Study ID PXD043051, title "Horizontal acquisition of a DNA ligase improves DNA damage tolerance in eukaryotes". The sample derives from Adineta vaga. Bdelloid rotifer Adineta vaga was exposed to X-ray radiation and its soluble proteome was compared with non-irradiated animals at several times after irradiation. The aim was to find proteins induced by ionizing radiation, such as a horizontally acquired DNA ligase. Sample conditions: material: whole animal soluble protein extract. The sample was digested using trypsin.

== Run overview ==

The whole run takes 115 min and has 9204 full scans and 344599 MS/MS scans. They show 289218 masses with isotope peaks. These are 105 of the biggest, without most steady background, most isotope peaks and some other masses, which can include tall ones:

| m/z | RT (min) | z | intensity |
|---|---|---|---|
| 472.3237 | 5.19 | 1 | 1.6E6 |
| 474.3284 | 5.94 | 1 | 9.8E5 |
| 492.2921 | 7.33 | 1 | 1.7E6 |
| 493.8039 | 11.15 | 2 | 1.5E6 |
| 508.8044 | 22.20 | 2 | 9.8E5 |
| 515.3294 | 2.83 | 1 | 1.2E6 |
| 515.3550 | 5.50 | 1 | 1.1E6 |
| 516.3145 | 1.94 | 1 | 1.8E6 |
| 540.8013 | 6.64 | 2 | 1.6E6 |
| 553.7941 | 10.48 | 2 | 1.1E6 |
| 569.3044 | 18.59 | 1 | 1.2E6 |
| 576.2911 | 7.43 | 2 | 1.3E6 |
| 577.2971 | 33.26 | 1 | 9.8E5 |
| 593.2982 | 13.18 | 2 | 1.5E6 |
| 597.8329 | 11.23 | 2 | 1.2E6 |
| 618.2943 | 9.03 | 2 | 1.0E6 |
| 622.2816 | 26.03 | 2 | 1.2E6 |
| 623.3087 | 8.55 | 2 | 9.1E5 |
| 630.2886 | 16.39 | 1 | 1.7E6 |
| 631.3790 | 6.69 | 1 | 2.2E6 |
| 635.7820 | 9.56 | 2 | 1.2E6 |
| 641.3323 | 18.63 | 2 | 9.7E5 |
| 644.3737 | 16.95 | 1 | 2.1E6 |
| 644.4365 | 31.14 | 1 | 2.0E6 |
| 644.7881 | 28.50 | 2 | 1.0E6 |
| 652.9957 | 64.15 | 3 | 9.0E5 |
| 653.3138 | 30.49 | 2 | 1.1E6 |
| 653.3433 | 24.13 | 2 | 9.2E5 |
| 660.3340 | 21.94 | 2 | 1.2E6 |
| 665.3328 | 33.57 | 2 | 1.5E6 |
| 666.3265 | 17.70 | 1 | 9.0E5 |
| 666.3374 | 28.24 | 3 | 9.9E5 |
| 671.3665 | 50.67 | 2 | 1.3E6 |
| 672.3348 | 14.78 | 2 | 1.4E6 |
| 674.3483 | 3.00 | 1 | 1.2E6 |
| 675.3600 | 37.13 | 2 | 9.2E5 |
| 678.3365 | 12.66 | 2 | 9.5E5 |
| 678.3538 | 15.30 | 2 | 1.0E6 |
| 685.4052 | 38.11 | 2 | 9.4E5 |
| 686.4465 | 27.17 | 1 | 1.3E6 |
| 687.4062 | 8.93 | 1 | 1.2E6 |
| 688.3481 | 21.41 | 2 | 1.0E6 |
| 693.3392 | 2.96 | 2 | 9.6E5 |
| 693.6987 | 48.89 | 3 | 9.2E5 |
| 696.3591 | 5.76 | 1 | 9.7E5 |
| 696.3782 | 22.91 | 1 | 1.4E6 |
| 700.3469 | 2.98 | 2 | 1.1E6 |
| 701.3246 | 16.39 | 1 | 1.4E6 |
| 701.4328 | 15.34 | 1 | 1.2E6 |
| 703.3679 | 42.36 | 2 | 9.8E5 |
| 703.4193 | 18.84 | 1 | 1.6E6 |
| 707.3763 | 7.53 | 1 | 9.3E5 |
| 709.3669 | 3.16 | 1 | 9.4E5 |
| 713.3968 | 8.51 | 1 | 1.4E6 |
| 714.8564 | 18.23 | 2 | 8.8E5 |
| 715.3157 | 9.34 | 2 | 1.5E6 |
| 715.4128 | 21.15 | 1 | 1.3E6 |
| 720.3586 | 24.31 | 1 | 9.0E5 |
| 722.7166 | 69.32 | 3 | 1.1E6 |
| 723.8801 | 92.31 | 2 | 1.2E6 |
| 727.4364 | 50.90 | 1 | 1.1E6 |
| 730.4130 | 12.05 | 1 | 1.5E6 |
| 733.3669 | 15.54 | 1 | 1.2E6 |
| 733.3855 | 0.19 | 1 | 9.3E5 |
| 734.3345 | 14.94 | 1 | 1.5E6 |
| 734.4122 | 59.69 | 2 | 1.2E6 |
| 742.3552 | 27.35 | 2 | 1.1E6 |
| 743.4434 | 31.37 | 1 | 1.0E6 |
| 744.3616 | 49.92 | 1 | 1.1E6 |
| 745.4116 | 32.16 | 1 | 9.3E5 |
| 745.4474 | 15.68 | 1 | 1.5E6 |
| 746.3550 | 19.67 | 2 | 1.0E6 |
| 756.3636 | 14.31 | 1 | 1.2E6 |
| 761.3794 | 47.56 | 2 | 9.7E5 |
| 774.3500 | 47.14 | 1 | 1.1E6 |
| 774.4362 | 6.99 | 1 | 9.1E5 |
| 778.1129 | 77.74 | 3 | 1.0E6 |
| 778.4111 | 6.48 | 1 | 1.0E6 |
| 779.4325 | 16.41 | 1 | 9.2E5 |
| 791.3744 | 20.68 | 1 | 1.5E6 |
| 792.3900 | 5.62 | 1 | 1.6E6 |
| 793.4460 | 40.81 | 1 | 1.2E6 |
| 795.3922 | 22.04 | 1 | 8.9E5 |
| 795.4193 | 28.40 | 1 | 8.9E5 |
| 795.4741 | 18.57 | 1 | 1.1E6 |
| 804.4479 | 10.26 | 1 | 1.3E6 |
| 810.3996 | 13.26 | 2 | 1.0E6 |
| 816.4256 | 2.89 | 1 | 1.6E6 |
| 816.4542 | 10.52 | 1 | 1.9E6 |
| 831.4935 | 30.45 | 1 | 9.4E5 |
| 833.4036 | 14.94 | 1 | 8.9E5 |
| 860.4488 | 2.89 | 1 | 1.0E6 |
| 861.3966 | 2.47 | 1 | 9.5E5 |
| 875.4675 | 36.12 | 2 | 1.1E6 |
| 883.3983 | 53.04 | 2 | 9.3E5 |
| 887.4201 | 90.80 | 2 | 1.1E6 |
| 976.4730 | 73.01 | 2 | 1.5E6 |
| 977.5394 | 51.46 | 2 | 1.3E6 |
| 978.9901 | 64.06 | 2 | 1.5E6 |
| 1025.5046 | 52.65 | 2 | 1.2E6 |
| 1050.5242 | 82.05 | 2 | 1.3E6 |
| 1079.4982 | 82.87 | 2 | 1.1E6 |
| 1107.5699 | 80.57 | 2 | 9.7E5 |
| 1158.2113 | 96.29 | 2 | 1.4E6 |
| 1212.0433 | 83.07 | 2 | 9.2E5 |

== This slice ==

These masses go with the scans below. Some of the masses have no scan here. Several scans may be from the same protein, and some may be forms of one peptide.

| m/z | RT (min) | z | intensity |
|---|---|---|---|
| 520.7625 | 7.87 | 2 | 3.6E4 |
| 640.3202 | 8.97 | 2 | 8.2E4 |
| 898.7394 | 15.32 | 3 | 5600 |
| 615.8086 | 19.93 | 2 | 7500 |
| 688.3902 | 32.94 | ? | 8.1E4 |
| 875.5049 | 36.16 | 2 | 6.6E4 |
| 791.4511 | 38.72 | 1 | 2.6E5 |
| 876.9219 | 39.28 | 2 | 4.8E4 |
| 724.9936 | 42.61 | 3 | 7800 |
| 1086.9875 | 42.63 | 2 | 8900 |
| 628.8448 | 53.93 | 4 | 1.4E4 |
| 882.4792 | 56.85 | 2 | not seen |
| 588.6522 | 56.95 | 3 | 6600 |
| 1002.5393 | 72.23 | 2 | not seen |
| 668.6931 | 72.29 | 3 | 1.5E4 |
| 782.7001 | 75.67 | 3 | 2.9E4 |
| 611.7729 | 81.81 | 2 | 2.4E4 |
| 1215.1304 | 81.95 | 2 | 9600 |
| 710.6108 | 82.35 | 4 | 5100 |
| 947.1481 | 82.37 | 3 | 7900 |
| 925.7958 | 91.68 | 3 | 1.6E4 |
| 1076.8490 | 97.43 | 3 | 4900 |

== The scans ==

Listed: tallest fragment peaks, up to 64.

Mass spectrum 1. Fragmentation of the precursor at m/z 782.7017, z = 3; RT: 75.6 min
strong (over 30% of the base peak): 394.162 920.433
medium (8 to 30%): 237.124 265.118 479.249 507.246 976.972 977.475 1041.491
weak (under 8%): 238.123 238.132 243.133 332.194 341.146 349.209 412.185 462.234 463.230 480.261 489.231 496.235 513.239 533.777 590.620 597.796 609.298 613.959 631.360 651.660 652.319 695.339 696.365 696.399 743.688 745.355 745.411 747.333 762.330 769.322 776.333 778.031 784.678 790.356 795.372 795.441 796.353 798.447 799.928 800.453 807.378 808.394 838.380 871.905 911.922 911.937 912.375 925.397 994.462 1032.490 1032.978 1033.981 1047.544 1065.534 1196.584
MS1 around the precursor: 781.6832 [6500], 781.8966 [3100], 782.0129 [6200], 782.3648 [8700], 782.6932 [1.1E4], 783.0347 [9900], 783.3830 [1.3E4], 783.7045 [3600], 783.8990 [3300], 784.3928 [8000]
Interpreted peaks: none made
Possible sequences: unknown

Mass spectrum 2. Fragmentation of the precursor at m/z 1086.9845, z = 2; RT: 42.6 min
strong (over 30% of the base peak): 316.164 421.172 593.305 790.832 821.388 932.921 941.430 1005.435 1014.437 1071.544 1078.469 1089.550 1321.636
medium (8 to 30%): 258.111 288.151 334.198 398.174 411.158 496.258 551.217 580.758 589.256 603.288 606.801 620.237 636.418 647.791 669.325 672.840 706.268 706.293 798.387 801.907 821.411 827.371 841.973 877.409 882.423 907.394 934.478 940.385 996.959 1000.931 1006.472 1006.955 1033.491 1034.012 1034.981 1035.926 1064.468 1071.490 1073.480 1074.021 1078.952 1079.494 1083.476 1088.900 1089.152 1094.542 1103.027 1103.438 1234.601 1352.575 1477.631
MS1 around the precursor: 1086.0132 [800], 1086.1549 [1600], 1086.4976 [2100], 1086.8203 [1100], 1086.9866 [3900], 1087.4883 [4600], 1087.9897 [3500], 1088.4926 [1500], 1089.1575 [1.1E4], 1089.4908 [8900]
Interpreted peaks: y2-NH3 316.164, b3 421.172, y3 496.258, y4 593.305, b10++ 620.237, b6-H2O 706.268, b13++ 790.832, y6 821.388, y7 934.478, y16-NH3++ 996.959, y16++ 1005.435, y8 1071.544, precursor-NH3++ 1078.469, y9 1234.601, y10 1321.636, b11 1352.575
Possible sequences:
  YEQESSQSYHLNNPYWK, probability 0.99

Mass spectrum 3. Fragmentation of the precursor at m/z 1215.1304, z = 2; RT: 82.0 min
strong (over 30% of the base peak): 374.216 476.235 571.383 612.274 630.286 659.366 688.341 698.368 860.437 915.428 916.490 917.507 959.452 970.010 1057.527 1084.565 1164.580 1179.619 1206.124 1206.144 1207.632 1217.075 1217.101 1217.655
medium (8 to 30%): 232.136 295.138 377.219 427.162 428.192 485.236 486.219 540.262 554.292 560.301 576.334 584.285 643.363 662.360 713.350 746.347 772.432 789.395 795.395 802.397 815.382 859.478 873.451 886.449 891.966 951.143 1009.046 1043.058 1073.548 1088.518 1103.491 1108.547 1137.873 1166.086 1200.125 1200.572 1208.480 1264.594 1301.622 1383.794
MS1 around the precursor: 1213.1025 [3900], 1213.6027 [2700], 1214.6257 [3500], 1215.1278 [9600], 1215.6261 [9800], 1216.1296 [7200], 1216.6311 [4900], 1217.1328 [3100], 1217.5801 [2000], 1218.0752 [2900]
Interpreted peaks: y2 232.136, y4 374.216, b4 428.192, y5 560.301, b6-H2O 612.274, b6 630.286, y6 659.366, y7 772.432, y8 859.478, y18-NH3++ 891.966, y9 916.490, b9 959.452, b11 1103.491, precursor-H2O++ 1206.124, y14 1383.794
Possible sequences:
  GNQQTTSLESGLPTVGSIVWAAGR, probability 0.99

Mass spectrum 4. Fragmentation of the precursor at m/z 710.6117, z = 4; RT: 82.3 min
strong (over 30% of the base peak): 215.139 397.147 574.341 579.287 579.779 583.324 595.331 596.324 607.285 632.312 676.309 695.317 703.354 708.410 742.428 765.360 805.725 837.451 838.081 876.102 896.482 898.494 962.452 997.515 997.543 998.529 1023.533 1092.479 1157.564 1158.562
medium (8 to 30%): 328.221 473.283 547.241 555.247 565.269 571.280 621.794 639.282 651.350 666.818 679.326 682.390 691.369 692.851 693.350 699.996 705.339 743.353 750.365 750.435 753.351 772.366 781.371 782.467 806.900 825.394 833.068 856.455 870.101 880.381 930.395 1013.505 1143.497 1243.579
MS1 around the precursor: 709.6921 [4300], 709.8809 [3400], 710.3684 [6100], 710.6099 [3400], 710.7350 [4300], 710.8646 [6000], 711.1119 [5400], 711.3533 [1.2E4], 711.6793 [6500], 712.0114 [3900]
Interpreted peaks: b2 215.139, b3 328.221, y10++ 579.287, y5 583.324, y6 682.390, y12++ 692.851, y12++ iso1 693.350, y13++ 750.365, y14++ 806.900, y22+++ 838.081, y8 896.482, y9 997.543, y10 1157.564, y10 iso1 1158.562
Possible sequences:
  TLLVVSHDQSFLDNIC(+57.02)TDVVHLDAK, probability 0.40

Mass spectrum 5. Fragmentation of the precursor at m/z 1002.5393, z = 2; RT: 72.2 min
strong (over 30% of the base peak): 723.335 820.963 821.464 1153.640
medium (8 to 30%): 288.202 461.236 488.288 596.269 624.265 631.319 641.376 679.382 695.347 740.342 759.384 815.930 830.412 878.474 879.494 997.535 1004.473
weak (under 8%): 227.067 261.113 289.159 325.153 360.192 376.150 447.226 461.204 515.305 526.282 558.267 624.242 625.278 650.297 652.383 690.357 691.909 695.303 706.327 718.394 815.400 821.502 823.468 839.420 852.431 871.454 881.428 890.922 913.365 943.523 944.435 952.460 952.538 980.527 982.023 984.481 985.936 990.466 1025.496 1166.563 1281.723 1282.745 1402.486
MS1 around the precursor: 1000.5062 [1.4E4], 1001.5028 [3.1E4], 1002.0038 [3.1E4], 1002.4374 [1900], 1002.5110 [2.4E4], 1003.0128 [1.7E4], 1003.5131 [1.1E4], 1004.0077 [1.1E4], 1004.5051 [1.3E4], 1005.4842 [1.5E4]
Interpreted peaks: y2 288.202, PYV internal 360.192, DPY internal 376.150, b4 461.204, PYVK internal 488.288, a5 596.269, b5 624.265, y5 631.319, y11++ 641.376, b6 723.335, y6 759.384, y14++ 820.963, y14++ iso1 821.464, y7 830.412, y15++ 878.474, y10 1153.640, y11 1281.723
Possible sequences:
  TFDPYVKPLLAQPMDLR, probability 0.99

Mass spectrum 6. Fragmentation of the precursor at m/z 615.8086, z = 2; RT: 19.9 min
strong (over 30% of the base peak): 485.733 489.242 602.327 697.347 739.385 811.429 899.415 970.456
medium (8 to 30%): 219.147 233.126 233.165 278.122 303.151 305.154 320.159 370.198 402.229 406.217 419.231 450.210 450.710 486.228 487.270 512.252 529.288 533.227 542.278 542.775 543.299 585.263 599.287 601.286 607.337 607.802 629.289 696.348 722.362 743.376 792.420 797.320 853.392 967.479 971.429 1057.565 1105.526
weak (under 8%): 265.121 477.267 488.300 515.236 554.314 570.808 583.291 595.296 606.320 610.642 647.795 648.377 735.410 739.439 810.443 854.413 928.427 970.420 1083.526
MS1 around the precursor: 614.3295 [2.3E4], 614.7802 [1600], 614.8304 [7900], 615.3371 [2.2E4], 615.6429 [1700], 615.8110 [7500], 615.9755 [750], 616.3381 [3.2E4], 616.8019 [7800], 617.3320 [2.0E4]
Interpreted peaks: a2 233.165, y6++ 370.198, y7++ 450.210, y8++ 485.733, y4 489.242, y9++ 542.278, y5 602.327, b5 629.289, y6-NH3 722.362, y6 739.385, y7 899.415, y8 970.456, y9 1083.526
Possible sequences:
  FIAC(+57.02)HLQEGR, probability 0.99

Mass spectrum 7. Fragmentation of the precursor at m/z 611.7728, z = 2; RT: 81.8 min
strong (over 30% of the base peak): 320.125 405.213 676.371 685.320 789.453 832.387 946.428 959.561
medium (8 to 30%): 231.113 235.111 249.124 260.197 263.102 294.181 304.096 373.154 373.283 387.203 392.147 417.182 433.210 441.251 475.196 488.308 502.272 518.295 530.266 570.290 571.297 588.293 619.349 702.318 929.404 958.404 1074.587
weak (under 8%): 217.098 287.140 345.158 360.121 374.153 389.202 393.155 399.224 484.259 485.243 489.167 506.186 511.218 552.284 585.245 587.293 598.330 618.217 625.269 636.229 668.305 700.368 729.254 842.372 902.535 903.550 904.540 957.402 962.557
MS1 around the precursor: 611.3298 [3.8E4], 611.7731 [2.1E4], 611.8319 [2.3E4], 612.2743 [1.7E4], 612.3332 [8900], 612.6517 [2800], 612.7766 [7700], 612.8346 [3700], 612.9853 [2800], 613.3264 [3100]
Interpreted peaks: a2 249.124, y2 294.181, b3-H2O 373.154, FDE internal 392.147, y3 441.251, NFDE internal 506.186, y4-H2O 552.284, y4 570.290, b5-NH3 636.229, y5 685.320, y6 832.387, y7-NH3 929.404, y7 946.428
Possible sequences:
  EFNFDEFFK, probability 0.99

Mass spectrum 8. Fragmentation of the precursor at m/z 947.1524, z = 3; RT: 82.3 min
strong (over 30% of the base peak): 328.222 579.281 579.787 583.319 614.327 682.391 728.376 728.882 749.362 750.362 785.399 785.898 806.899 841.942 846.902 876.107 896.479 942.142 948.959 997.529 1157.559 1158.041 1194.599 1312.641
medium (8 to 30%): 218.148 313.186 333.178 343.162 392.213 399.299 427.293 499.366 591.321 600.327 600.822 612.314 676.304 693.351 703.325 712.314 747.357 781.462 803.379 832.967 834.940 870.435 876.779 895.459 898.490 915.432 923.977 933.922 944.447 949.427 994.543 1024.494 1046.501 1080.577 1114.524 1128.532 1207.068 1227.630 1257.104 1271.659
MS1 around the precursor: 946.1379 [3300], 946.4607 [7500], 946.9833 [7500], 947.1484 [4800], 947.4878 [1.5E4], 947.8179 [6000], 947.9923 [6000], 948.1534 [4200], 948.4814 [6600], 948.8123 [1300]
Interpreted peaks: y2 218.148, b3 328.222, y3 333.178, LDN internal 343.162, b4 427.293, y10++ 579.281, y10++ iso1 579.787, y5 583.319, b11++ 614.327, y6 682.391, b13++ 728.376, b13++ iso1 728.882, y13++ 750.362, y7 781.462, b14++ 785.399, b14++ iso1 785.898, y14++ 806.899, b15++ 841.942, y8 896.479, y16-NH3++ 915.432, y9 997.529, b10 1080.577, y10 1157.559, y21++ 1207.068, b11 1227.630
Possible sequences:
  TLLVVSHDQSFLDNIC(+57.02)TDVVHLDAK, probability 0.75

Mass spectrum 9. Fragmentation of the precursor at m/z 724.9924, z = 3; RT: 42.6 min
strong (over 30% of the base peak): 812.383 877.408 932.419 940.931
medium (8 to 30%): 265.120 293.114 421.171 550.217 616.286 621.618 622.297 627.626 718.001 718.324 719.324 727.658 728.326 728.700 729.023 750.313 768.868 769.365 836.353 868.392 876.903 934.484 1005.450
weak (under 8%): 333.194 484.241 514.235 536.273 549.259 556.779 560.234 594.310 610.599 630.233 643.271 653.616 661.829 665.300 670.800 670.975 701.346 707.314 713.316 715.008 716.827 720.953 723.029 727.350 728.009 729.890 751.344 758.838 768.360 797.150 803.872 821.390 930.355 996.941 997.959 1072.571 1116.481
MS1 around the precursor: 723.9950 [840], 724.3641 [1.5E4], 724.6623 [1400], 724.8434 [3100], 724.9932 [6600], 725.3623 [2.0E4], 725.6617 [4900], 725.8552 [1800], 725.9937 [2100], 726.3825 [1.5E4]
Same neutral mass as scan 2, at another charge and at about the same time. Shared peaks include scan 2's b3, y6, y7 and y16++.
Interpreted peaks: a2 265.120, b2 293.114, y2 333.194, b3 421.171, y8++ 536.273, b4 550.217, y15+++ 627.626, y11-NH3++ 716.827, precursor-NH3+++ 719.324, y12++ 768.868, y12++ iso1 769.365, y13-NH3++ 803.872, y13++ 812.383, y6 821.390, y14-NH3++ 868.392, y14++ 876.903, y14++ iso1 877.408, y15-NH3++ 932.419, y7 934.484, y15++ 940.931, y16-NH3++ 996.941, y16++ 1005.450
Possible sequences:
  YEQESSQSYHLNNPYWK, probability 0.99

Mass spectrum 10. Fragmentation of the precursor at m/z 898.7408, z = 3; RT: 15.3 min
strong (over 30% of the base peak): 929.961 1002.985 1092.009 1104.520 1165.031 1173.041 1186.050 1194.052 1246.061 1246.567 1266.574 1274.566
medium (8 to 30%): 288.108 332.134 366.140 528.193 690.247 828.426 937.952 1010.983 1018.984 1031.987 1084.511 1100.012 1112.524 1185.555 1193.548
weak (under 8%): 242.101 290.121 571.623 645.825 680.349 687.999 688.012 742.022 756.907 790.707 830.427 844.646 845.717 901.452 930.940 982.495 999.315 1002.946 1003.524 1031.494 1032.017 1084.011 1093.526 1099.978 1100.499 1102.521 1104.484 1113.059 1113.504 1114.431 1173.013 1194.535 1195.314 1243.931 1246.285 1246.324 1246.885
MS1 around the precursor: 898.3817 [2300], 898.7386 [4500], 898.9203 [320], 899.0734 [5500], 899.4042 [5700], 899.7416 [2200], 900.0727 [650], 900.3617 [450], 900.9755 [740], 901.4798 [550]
Interpreted peaks: none made
Possible sequences: unassigned

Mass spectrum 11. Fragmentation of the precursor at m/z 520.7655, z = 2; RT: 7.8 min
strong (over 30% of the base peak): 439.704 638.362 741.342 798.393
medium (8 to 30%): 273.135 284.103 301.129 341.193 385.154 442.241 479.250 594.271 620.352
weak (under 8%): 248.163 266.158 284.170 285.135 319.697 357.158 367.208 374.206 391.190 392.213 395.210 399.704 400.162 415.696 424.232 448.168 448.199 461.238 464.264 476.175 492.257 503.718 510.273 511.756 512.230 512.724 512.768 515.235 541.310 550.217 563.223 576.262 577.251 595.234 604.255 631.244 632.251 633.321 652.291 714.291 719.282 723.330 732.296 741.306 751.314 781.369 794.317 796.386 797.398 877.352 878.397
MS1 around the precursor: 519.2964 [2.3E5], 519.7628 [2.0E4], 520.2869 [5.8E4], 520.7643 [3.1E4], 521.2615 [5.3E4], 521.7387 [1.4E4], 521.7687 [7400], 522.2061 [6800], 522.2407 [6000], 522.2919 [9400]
Interpreted peaks: y2 284.170, y3 341.193, C(+57.02)PV internal 357.158, b3-H2O 385.154, y7-NH3++ 391.190, y7++ 399.704, y4-H2O 424.232, y4 442.241, PVTGH internal 492.257, precursor-H2O++ 511.756, y5 541.310, y6-H2O 620.352, y6 638.362, y7-NH3 781.369, y7 798.393
Possible sequences:
  ELC(+57.02)PVTGHK, probability 0.99

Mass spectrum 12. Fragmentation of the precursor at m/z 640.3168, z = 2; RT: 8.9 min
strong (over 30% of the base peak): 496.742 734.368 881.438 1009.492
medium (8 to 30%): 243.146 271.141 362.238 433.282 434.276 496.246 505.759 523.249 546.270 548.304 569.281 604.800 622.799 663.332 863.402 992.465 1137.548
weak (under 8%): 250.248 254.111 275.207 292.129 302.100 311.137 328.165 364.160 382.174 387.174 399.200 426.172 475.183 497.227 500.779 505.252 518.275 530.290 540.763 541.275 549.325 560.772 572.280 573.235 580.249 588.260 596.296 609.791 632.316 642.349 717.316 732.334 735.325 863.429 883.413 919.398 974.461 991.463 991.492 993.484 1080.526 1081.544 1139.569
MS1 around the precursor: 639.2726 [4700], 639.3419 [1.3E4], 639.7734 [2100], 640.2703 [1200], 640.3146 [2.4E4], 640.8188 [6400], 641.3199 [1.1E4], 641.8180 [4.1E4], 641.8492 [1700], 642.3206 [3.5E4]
Interpreted peaks: a4 243.146, b4 271.141, y2 275.207, ADD internal 302.100, y3 362.238, b5-NH3 382.174, b5 399.200, y4 433.282, y9-H2O++ 496.246, y9-NH3++ 496.742, y9++ 505.252, a6 518.275, y5-H2O 530.290, y10++ 540.763, b6 546.270, y5 548.304, y11-NH3++ 560.772, y11++ 569.281, y12++ 604.800, y6 663.332, b8 732.334, y7 734.368, y8-H2O 863.429, y8 881.438, y9-H2O 991.492, y9-NH3 992.465, y9 1009.492, y10 1080.526, y11 1137.548
Possible sequences:
  AAGAQFADDASKK, probability 0.75

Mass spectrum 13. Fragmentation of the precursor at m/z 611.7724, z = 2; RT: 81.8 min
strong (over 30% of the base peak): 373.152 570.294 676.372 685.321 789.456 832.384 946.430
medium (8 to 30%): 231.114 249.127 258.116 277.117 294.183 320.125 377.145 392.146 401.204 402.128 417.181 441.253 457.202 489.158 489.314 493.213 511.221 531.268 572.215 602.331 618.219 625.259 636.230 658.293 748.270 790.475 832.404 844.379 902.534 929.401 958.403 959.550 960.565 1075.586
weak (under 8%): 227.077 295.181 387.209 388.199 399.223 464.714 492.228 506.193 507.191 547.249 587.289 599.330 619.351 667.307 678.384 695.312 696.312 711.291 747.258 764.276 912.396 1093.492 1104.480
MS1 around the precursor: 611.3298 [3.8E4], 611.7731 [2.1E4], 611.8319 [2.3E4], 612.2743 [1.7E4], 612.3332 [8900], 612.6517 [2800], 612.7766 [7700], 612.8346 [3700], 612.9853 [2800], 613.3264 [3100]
The same precursor as scan 7 and at about the same time. The peaks in common include that scan's y2, y3, y4, y5, y6 and y7.
Interpreted peaks: a2 249.127, b2 277.117, y2 294.183, b3-H2O 373.152, NFD internal 377.145, FDE internal 392.146, y3 441.253, y7-H2O++ 464.714, y8++ 547.249, y4 570.294, b5-NH3 636.230, y5-H2O 667.307, y5 685.321, b6-H2O 764.276, y6 832.384, y7-NH3 929.401, y7 946.430, y8 1093.492
Possible sequences:
  EFNFDEFFK, probability 0.99

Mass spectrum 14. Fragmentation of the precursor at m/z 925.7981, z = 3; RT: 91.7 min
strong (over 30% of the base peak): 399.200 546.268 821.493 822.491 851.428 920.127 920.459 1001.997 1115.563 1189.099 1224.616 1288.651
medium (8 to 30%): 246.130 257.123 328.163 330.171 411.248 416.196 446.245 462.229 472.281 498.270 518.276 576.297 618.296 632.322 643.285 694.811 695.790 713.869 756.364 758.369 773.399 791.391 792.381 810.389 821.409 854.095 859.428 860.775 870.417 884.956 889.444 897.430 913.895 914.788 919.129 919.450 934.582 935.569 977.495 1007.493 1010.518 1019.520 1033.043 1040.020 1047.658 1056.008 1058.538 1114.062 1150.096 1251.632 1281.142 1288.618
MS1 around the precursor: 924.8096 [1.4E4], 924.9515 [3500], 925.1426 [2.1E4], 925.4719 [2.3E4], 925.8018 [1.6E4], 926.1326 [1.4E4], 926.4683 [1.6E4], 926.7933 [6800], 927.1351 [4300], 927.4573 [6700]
Interpreted peaks: QQ internal 257.123, b3 328.163, b4 399.200, y4 472.281, a5 518.276, b5 546.268, b6-NH3 643.285, y11++ 713.869, b7-NH3 756.364, b7 773.399, y21+++ 859.428, y14++ 884.956, y7 897.430, precursor-NH3+++ 920.127, y15++ 920.459, y16++ 1001.997, b9 1007.493, y17++ 1058.538, y18++ 1115.563, y19++ 1189.099, y20++ 1224.616, y21++ 1288.651
Possible sequences:
  AQQAFNLYANLDYLRPYFDVEPK, probability 0.99

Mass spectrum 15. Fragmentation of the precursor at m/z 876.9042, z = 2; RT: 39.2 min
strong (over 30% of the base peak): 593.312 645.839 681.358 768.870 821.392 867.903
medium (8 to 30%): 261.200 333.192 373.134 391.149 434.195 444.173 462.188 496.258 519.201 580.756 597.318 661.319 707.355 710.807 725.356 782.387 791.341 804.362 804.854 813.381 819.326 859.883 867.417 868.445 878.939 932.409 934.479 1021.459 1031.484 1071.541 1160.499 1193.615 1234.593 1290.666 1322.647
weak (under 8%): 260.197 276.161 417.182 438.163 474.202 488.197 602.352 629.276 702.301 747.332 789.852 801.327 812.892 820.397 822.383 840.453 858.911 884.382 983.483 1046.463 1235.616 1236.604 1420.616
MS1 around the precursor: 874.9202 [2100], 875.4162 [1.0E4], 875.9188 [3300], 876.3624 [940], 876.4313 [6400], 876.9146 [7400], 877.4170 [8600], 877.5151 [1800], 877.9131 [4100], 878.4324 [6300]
Relative to scan 2, the neutral mass is about 420.16 Da lighter. Shared peaks include that scan's y3, y4, y6, y7, y8 and y9. Moved by the same mass, divided by the ion's charge: that scan's b11 to 932.409 (b8 here), b13++ to 580.756 (b10++ here).
Interpreted peaks: y2 333.192, y3 496.258, b5 519.201, b10++ 580.756, y4 593.312, b11++ 629.276, y10++ 661.319, b12-NH3++ 702.301, y5 707.355, b12++ 710.807, y11++ 725.356, y12++ 768.870, b7-H2O 801.327, y6-NH3 804.362, b7 819.326, y6 821.392, precursor-H2O++ 867.903, b8 932.409, y7 934.479, b9 1046.463, y8 1071.541, b10 1160.499, y9 1234.593, b12 1420.616
Possible sequences:
  ESSQSYHLNNPYWK, probability 0.99

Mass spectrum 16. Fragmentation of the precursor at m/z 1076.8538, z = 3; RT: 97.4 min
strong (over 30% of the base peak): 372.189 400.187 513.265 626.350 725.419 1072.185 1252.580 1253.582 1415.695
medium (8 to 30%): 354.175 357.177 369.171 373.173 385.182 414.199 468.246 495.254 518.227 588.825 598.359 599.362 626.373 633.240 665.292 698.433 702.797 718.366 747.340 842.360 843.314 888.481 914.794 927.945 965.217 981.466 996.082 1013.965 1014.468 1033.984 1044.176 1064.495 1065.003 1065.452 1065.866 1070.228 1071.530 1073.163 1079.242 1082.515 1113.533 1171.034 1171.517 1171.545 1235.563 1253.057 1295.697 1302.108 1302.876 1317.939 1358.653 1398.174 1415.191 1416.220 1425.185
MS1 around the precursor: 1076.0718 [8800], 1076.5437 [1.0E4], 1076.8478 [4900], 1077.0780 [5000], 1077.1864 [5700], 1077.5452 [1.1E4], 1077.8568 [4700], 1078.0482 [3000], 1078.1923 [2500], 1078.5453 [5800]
Interpreted peaks: a5 372.189, b5 400.187, b6-H2O 495.254, b6 513.265, a7 598.359, b7 626.350, y5 665.292, b8 725.419, b9 888.481, y15++ 927.945, y19++ 1113.533, y20++ 1171.034, y21++ 1252.580, y22++ 1302.108, y23++ 1358.653, y24++ 1415.191
Possible sequences:
  GADGVIIVYDVTNGDSFANLKDWITEMER, probability 0.90

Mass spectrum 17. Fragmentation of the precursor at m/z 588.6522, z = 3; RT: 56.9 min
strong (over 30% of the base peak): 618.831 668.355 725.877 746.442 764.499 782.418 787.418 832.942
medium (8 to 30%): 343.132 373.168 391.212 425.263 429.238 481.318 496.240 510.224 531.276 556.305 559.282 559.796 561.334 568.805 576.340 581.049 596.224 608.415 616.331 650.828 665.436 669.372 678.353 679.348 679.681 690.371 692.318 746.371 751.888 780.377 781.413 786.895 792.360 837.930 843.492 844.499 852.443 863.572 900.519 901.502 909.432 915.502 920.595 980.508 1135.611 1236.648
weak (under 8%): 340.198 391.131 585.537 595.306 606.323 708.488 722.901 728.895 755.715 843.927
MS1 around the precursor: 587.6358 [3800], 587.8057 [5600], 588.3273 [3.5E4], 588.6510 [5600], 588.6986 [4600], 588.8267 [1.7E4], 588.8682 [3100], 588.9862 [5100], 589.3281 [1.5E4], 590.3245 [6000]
Interpreted peaks: b4 429.238, y9-NH3++ 531.276, y10-NH3++ 559.796, y5 561.334, y11++ 618.831, b12-H2O++ 650.828, y12++ 668.355, y6 690.371, y13++ 725.877, y14++ 782.418, y7 787.418, y15++ 832.942, y8 915.502, y10 1135.611, y11 1236.648
Possible sequences:
  VTLDVTGYKPEDLSVK, probability 0.99

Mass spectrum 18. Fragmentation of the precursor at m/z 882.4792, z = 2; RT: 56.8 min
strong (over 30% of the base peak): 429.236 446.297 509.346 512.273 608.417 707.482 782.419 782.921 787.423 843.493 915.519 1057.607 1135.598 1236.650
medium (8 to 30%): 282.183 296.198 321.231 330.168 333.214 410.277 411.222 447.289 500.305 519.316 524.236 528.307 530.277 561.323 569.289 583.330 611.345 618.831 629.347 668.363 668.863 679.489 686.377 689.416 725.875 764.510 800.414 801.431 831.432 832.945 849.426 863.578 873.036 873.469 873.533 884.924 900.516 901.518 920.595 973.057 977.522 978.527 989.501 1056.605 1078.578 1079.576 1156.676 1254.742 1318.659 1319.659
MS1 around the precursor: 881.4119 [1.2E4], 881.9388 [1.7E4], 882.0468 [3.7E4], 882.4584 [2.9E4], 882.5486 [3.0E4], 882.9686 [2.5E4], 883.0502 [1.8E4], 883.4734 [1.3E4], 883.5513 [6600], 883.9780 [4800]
Same neutral mass as scan 17, in a different charge state and at about the same time. The peaks in common include scan 17's y8, y10, y11, y11++, y12++, y13++, y14++ and y15++.
Interpreted peaks: b3-H2O 296.198, TLD internal 330.168, y3 333.214, b4-H2O 411.222, b4 429.236, y4 446.297, a5 500.305, b5 528.307, y5 561.323, b6-H2O 611.345, y11++ 618.831, b6 629.347, y12++ 668.363, y12++ iso1 668.863, b7 686.377, y13++ 725.875, y14++ 782.419, y14++ iso1 782.921, y7 787.423, b15-H2O++ 800.414, b8-H2O 831.432, y15++ 832.945, b8 849.426, precursor-H2O++ 873.469, y8 915.519, b9 977.522, y9 1078.578, y9 iso1 1079.576, y10 1135.598, y11 1236.650, b12 1318.659
Possible sequences:
  VTLDVTGYKPEDLSVK, probability 0.99

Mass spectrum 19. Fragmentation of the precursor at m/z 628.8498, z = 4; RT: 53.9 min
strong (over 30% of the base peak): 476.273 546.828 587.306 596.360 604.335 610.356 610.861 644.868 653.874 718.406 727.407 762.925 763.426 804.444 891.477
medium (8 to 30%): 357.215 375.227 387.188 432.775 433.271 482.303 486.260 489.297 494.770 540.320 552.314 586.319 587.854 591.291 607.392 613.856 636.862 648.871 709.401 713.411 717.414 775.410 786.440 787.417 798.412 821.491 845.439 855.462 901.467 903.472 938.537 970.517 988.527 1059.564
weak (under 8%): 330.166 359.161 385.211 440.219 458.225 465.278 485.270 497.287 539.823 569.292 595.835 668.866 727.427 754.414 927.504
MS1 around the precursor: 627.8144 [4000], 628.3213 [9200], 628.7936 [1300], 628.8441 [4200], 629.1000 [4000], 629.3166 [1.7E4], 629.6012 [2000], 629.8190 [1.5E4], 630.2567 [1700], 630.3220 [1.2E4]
Interpreted peaks: b3 330.166, y3-H2O 357.215, y3 375.227, PSSL internal 385.211, b4 387.188, QTEV internal 458.225, y4 476.273, b5 486.260, y9++ 494.770, y5-H2O 586.319, y5-NH3 587.306, y5 604.335, b13-H2O++ 668.866, y20+++ 709.401, y14-H2O++ 713.411, y6 717.414, b14-H2O++ 718.406, b14++ 727.407, b7 727.427, b15-NH3++ 754.414, b15++ 762.925, b15++ iso1 763.426, y7-H2O 786.440, y7-NH3 787.417, y7 804.444, y8 891.477, b9 938.537, y9-H2O 970.517, y9 988.527, y10 1059.564
Possible sequences:
  VETGVLKPNMVVSVAPSSLQTEVK, probability 0.75

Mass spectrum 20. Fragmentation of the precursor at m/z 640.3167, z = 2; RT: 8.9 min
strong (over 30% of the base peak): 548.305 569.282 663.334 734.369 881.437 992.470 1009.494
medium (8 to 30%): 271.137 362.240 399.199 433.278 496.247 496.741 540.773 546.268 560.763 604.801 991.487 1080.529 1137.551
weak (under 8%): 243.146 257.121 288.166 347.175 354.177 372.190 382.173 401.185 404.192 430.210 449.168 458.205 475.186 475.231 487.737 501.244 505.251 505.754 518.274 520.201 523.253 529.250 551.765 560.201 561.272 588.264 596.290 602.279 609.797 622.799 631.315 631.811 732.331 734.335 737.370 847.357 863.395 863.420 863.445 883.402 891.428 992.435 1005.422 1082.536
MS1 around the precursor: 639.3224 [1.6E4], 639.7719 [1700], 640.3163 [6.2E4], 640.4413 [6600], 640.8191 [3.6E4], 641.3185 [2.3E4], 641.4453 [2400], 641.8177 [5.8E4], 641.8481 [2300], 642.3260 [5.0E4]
Interpreted peaks: a4 243.146, b4 271.137, AQF internal 347.175, y3 362.240, b5-NH3 382.173, b5 399.199, GAQF internal 404.192, y4 433.278, FADD internal 449.168, y9-H2O++ 496.247, y9-NH3++ 496.741, y9++ 505.251, y9++ iso1 505.754, a6 518.274, y10++ 540.773, b6 546.268, y5 548.305, y11-NH3++ 560.763, y11++ 569.282, y12-NH3++ 596.290, y12++ 604.801, precursor-H2O++ 631.315, precursor-NH3++ 631.811, y6 663.334, b8 732.331, y7 734.369, b9 847.357, y8-H2O 863.420, y8 881.437, y9-H2O 991.487, y9-NH3 992.470, b11 1005.422, y9 1009.494, y10 1080.529, y11 1137.551
Possible sequences:
  AAGAQFADDASKK, probability 0.75

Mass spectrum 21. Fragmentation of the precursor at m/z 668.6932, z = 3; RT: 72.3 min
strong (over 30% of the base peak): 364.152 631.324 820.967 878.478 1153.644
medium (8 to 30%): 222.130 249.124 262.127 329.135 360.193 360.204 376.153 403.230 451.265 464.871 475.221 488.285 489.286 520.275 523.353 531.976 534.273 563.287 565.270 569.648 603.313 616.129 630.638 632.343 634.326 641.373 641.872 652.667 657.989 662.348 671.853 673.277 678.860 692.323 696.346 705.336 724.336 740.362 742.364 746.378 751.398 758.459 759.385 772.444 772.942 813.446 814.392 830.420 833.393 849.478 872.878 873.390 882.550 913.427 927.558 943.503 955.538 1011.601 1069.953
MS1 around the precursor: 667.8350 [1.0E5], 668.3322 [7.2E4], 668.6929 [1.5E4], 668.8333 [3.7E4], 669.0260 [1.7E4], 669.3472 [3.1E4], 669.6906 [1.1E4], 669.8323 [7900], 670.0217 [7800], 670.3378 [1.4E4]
The same neutral mass as scan 5, at another charge and at about the same time. Shared peaks include scan 5's y5, y6, y7, y10, y11++, y14++ and y15++.
Interpreted peaks: b2 249.124, PYV internal 360.193, b3 364.152, DPY internal 376.153, y3 403.230, DPYV internal 475.221, PYVK internal 488.285, y4 534.273, y5 631.324, y11++ 641.373, y11++ iso1 641.872, b12-NH3++ 678.860, y6-NH3 742.364, y6 759.385, y13++ 772.444, y13++ iso1 772.942, y14++ 820.967, y7 830.420, y15++ 878.478, y8 943.503, y10 1153.644
Possible sequences:
  TFDPYVKPLLAQPMDLR, probability 0.99

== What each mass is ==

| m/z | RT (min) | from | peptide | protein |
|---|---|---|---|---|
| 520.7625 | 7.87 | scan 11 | ELC(+57.02)PVTGHK | SHSP domain-containing protein (A0A814W8Z4) |
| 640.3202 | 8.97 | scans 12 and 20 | AAGAQFADDASKK (uncertain) | - |
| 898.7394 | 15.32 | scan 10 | unassigned | - |
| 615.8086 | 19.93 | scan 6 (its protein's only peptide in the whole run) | FIAC(+57.02)HLQEGR | Beta-lactamase-related domain-containing protein (A0A813MDT8) (rests on one peptide) |
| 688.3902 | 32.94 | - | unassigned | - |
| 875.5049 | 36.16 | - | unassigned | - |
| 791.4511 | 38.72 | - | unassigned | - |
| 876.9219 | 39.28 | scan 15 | ESSQSYHLNNPYWK | ABM domain-containing protein (A0A814MC21) |
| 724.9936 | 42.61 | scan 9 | YEQESSQSYHLNNPYWK | ABM domain-containing protein (A0A814MC21) |
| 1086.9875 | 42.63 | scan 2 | YEQESSQSYHLNNPYWK | ABM domain-containing protein (A0A814MC21) |
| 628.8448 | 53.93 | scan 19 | VETGVLKPNMVVSVAPSSLQTEVK (uncertain) | - |
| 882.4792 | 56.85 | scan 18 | VTLDVTGYKPEDLSVK | SHSP domain-containing protein (A0A814W8Z4) |
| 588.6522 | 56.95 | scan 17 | VTLDVTGYKPEDLSVK | SHSP domain-containing protein (A0A814W8Z4) |
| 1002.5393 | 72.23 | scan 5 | TFDPYVKPLLAQPMDLR | ABM domain-containing protein (A0A814MC21) |
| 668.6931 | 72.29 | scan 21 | TFDPYVKPLLAQPMDLR | ABM domain-containing protein (A0A814MC21) |
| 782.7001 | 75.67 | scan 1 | unassigned | - |
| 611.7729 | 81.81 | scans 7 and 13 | EFNFDEFFK | SHSP domain-containing protein (A0A814W8Z4) |
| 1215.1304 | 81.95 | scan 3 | GNQQTTSLESGLPTVGSIVWAAGR | Protein YIPF3 (A0A813M8D9) |
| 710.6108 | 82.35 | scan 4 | TLLVVSHDQSFLDNIC(+57.02)TDVVHLDAK (only a guess) | - |
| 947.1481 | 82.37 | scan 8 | TLLVVSHDQSFLDNIC(+57.02)TDVVHLDAK (uncertain) | - |
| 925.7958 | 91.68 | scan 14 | AQQAFNLYANLDYLRPYFDVEPK | Protein YIPF3 (A0A813M8D9) |
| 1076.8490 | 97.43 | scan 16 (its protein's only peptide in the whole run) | GADGVIIVYDVTNGDSFANLKDWITEMER | Uncharacterized protein (A0A814SSA7) (rests on one peptide) |

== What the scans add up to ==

- Scans 2, 5, 9, 15 and 21: 3 peptides of ABM domain-containing protein (XAT740_LOCUS17145, A0A814MC21, Adineta ricciae). These scans cover residues 74-107 of its 132 residues.
- Scans 3 and 14: 2 peptides of Protein YIPF3 (EDS130_LOCUS149, A0A813M8D9, Adineta ricciae). These scans cover residues 3-26 and 29-51 of its 287 residues.
- Scans 7, 11, 13, 17 and 18: 3 peptides of SHSP domain-containing protein (EDS130_LOCUS25414, A0A814W8Z4, Adineta ricciae). These scans cover residues 65-73, 83-98 and 177-185 of its 333 residues.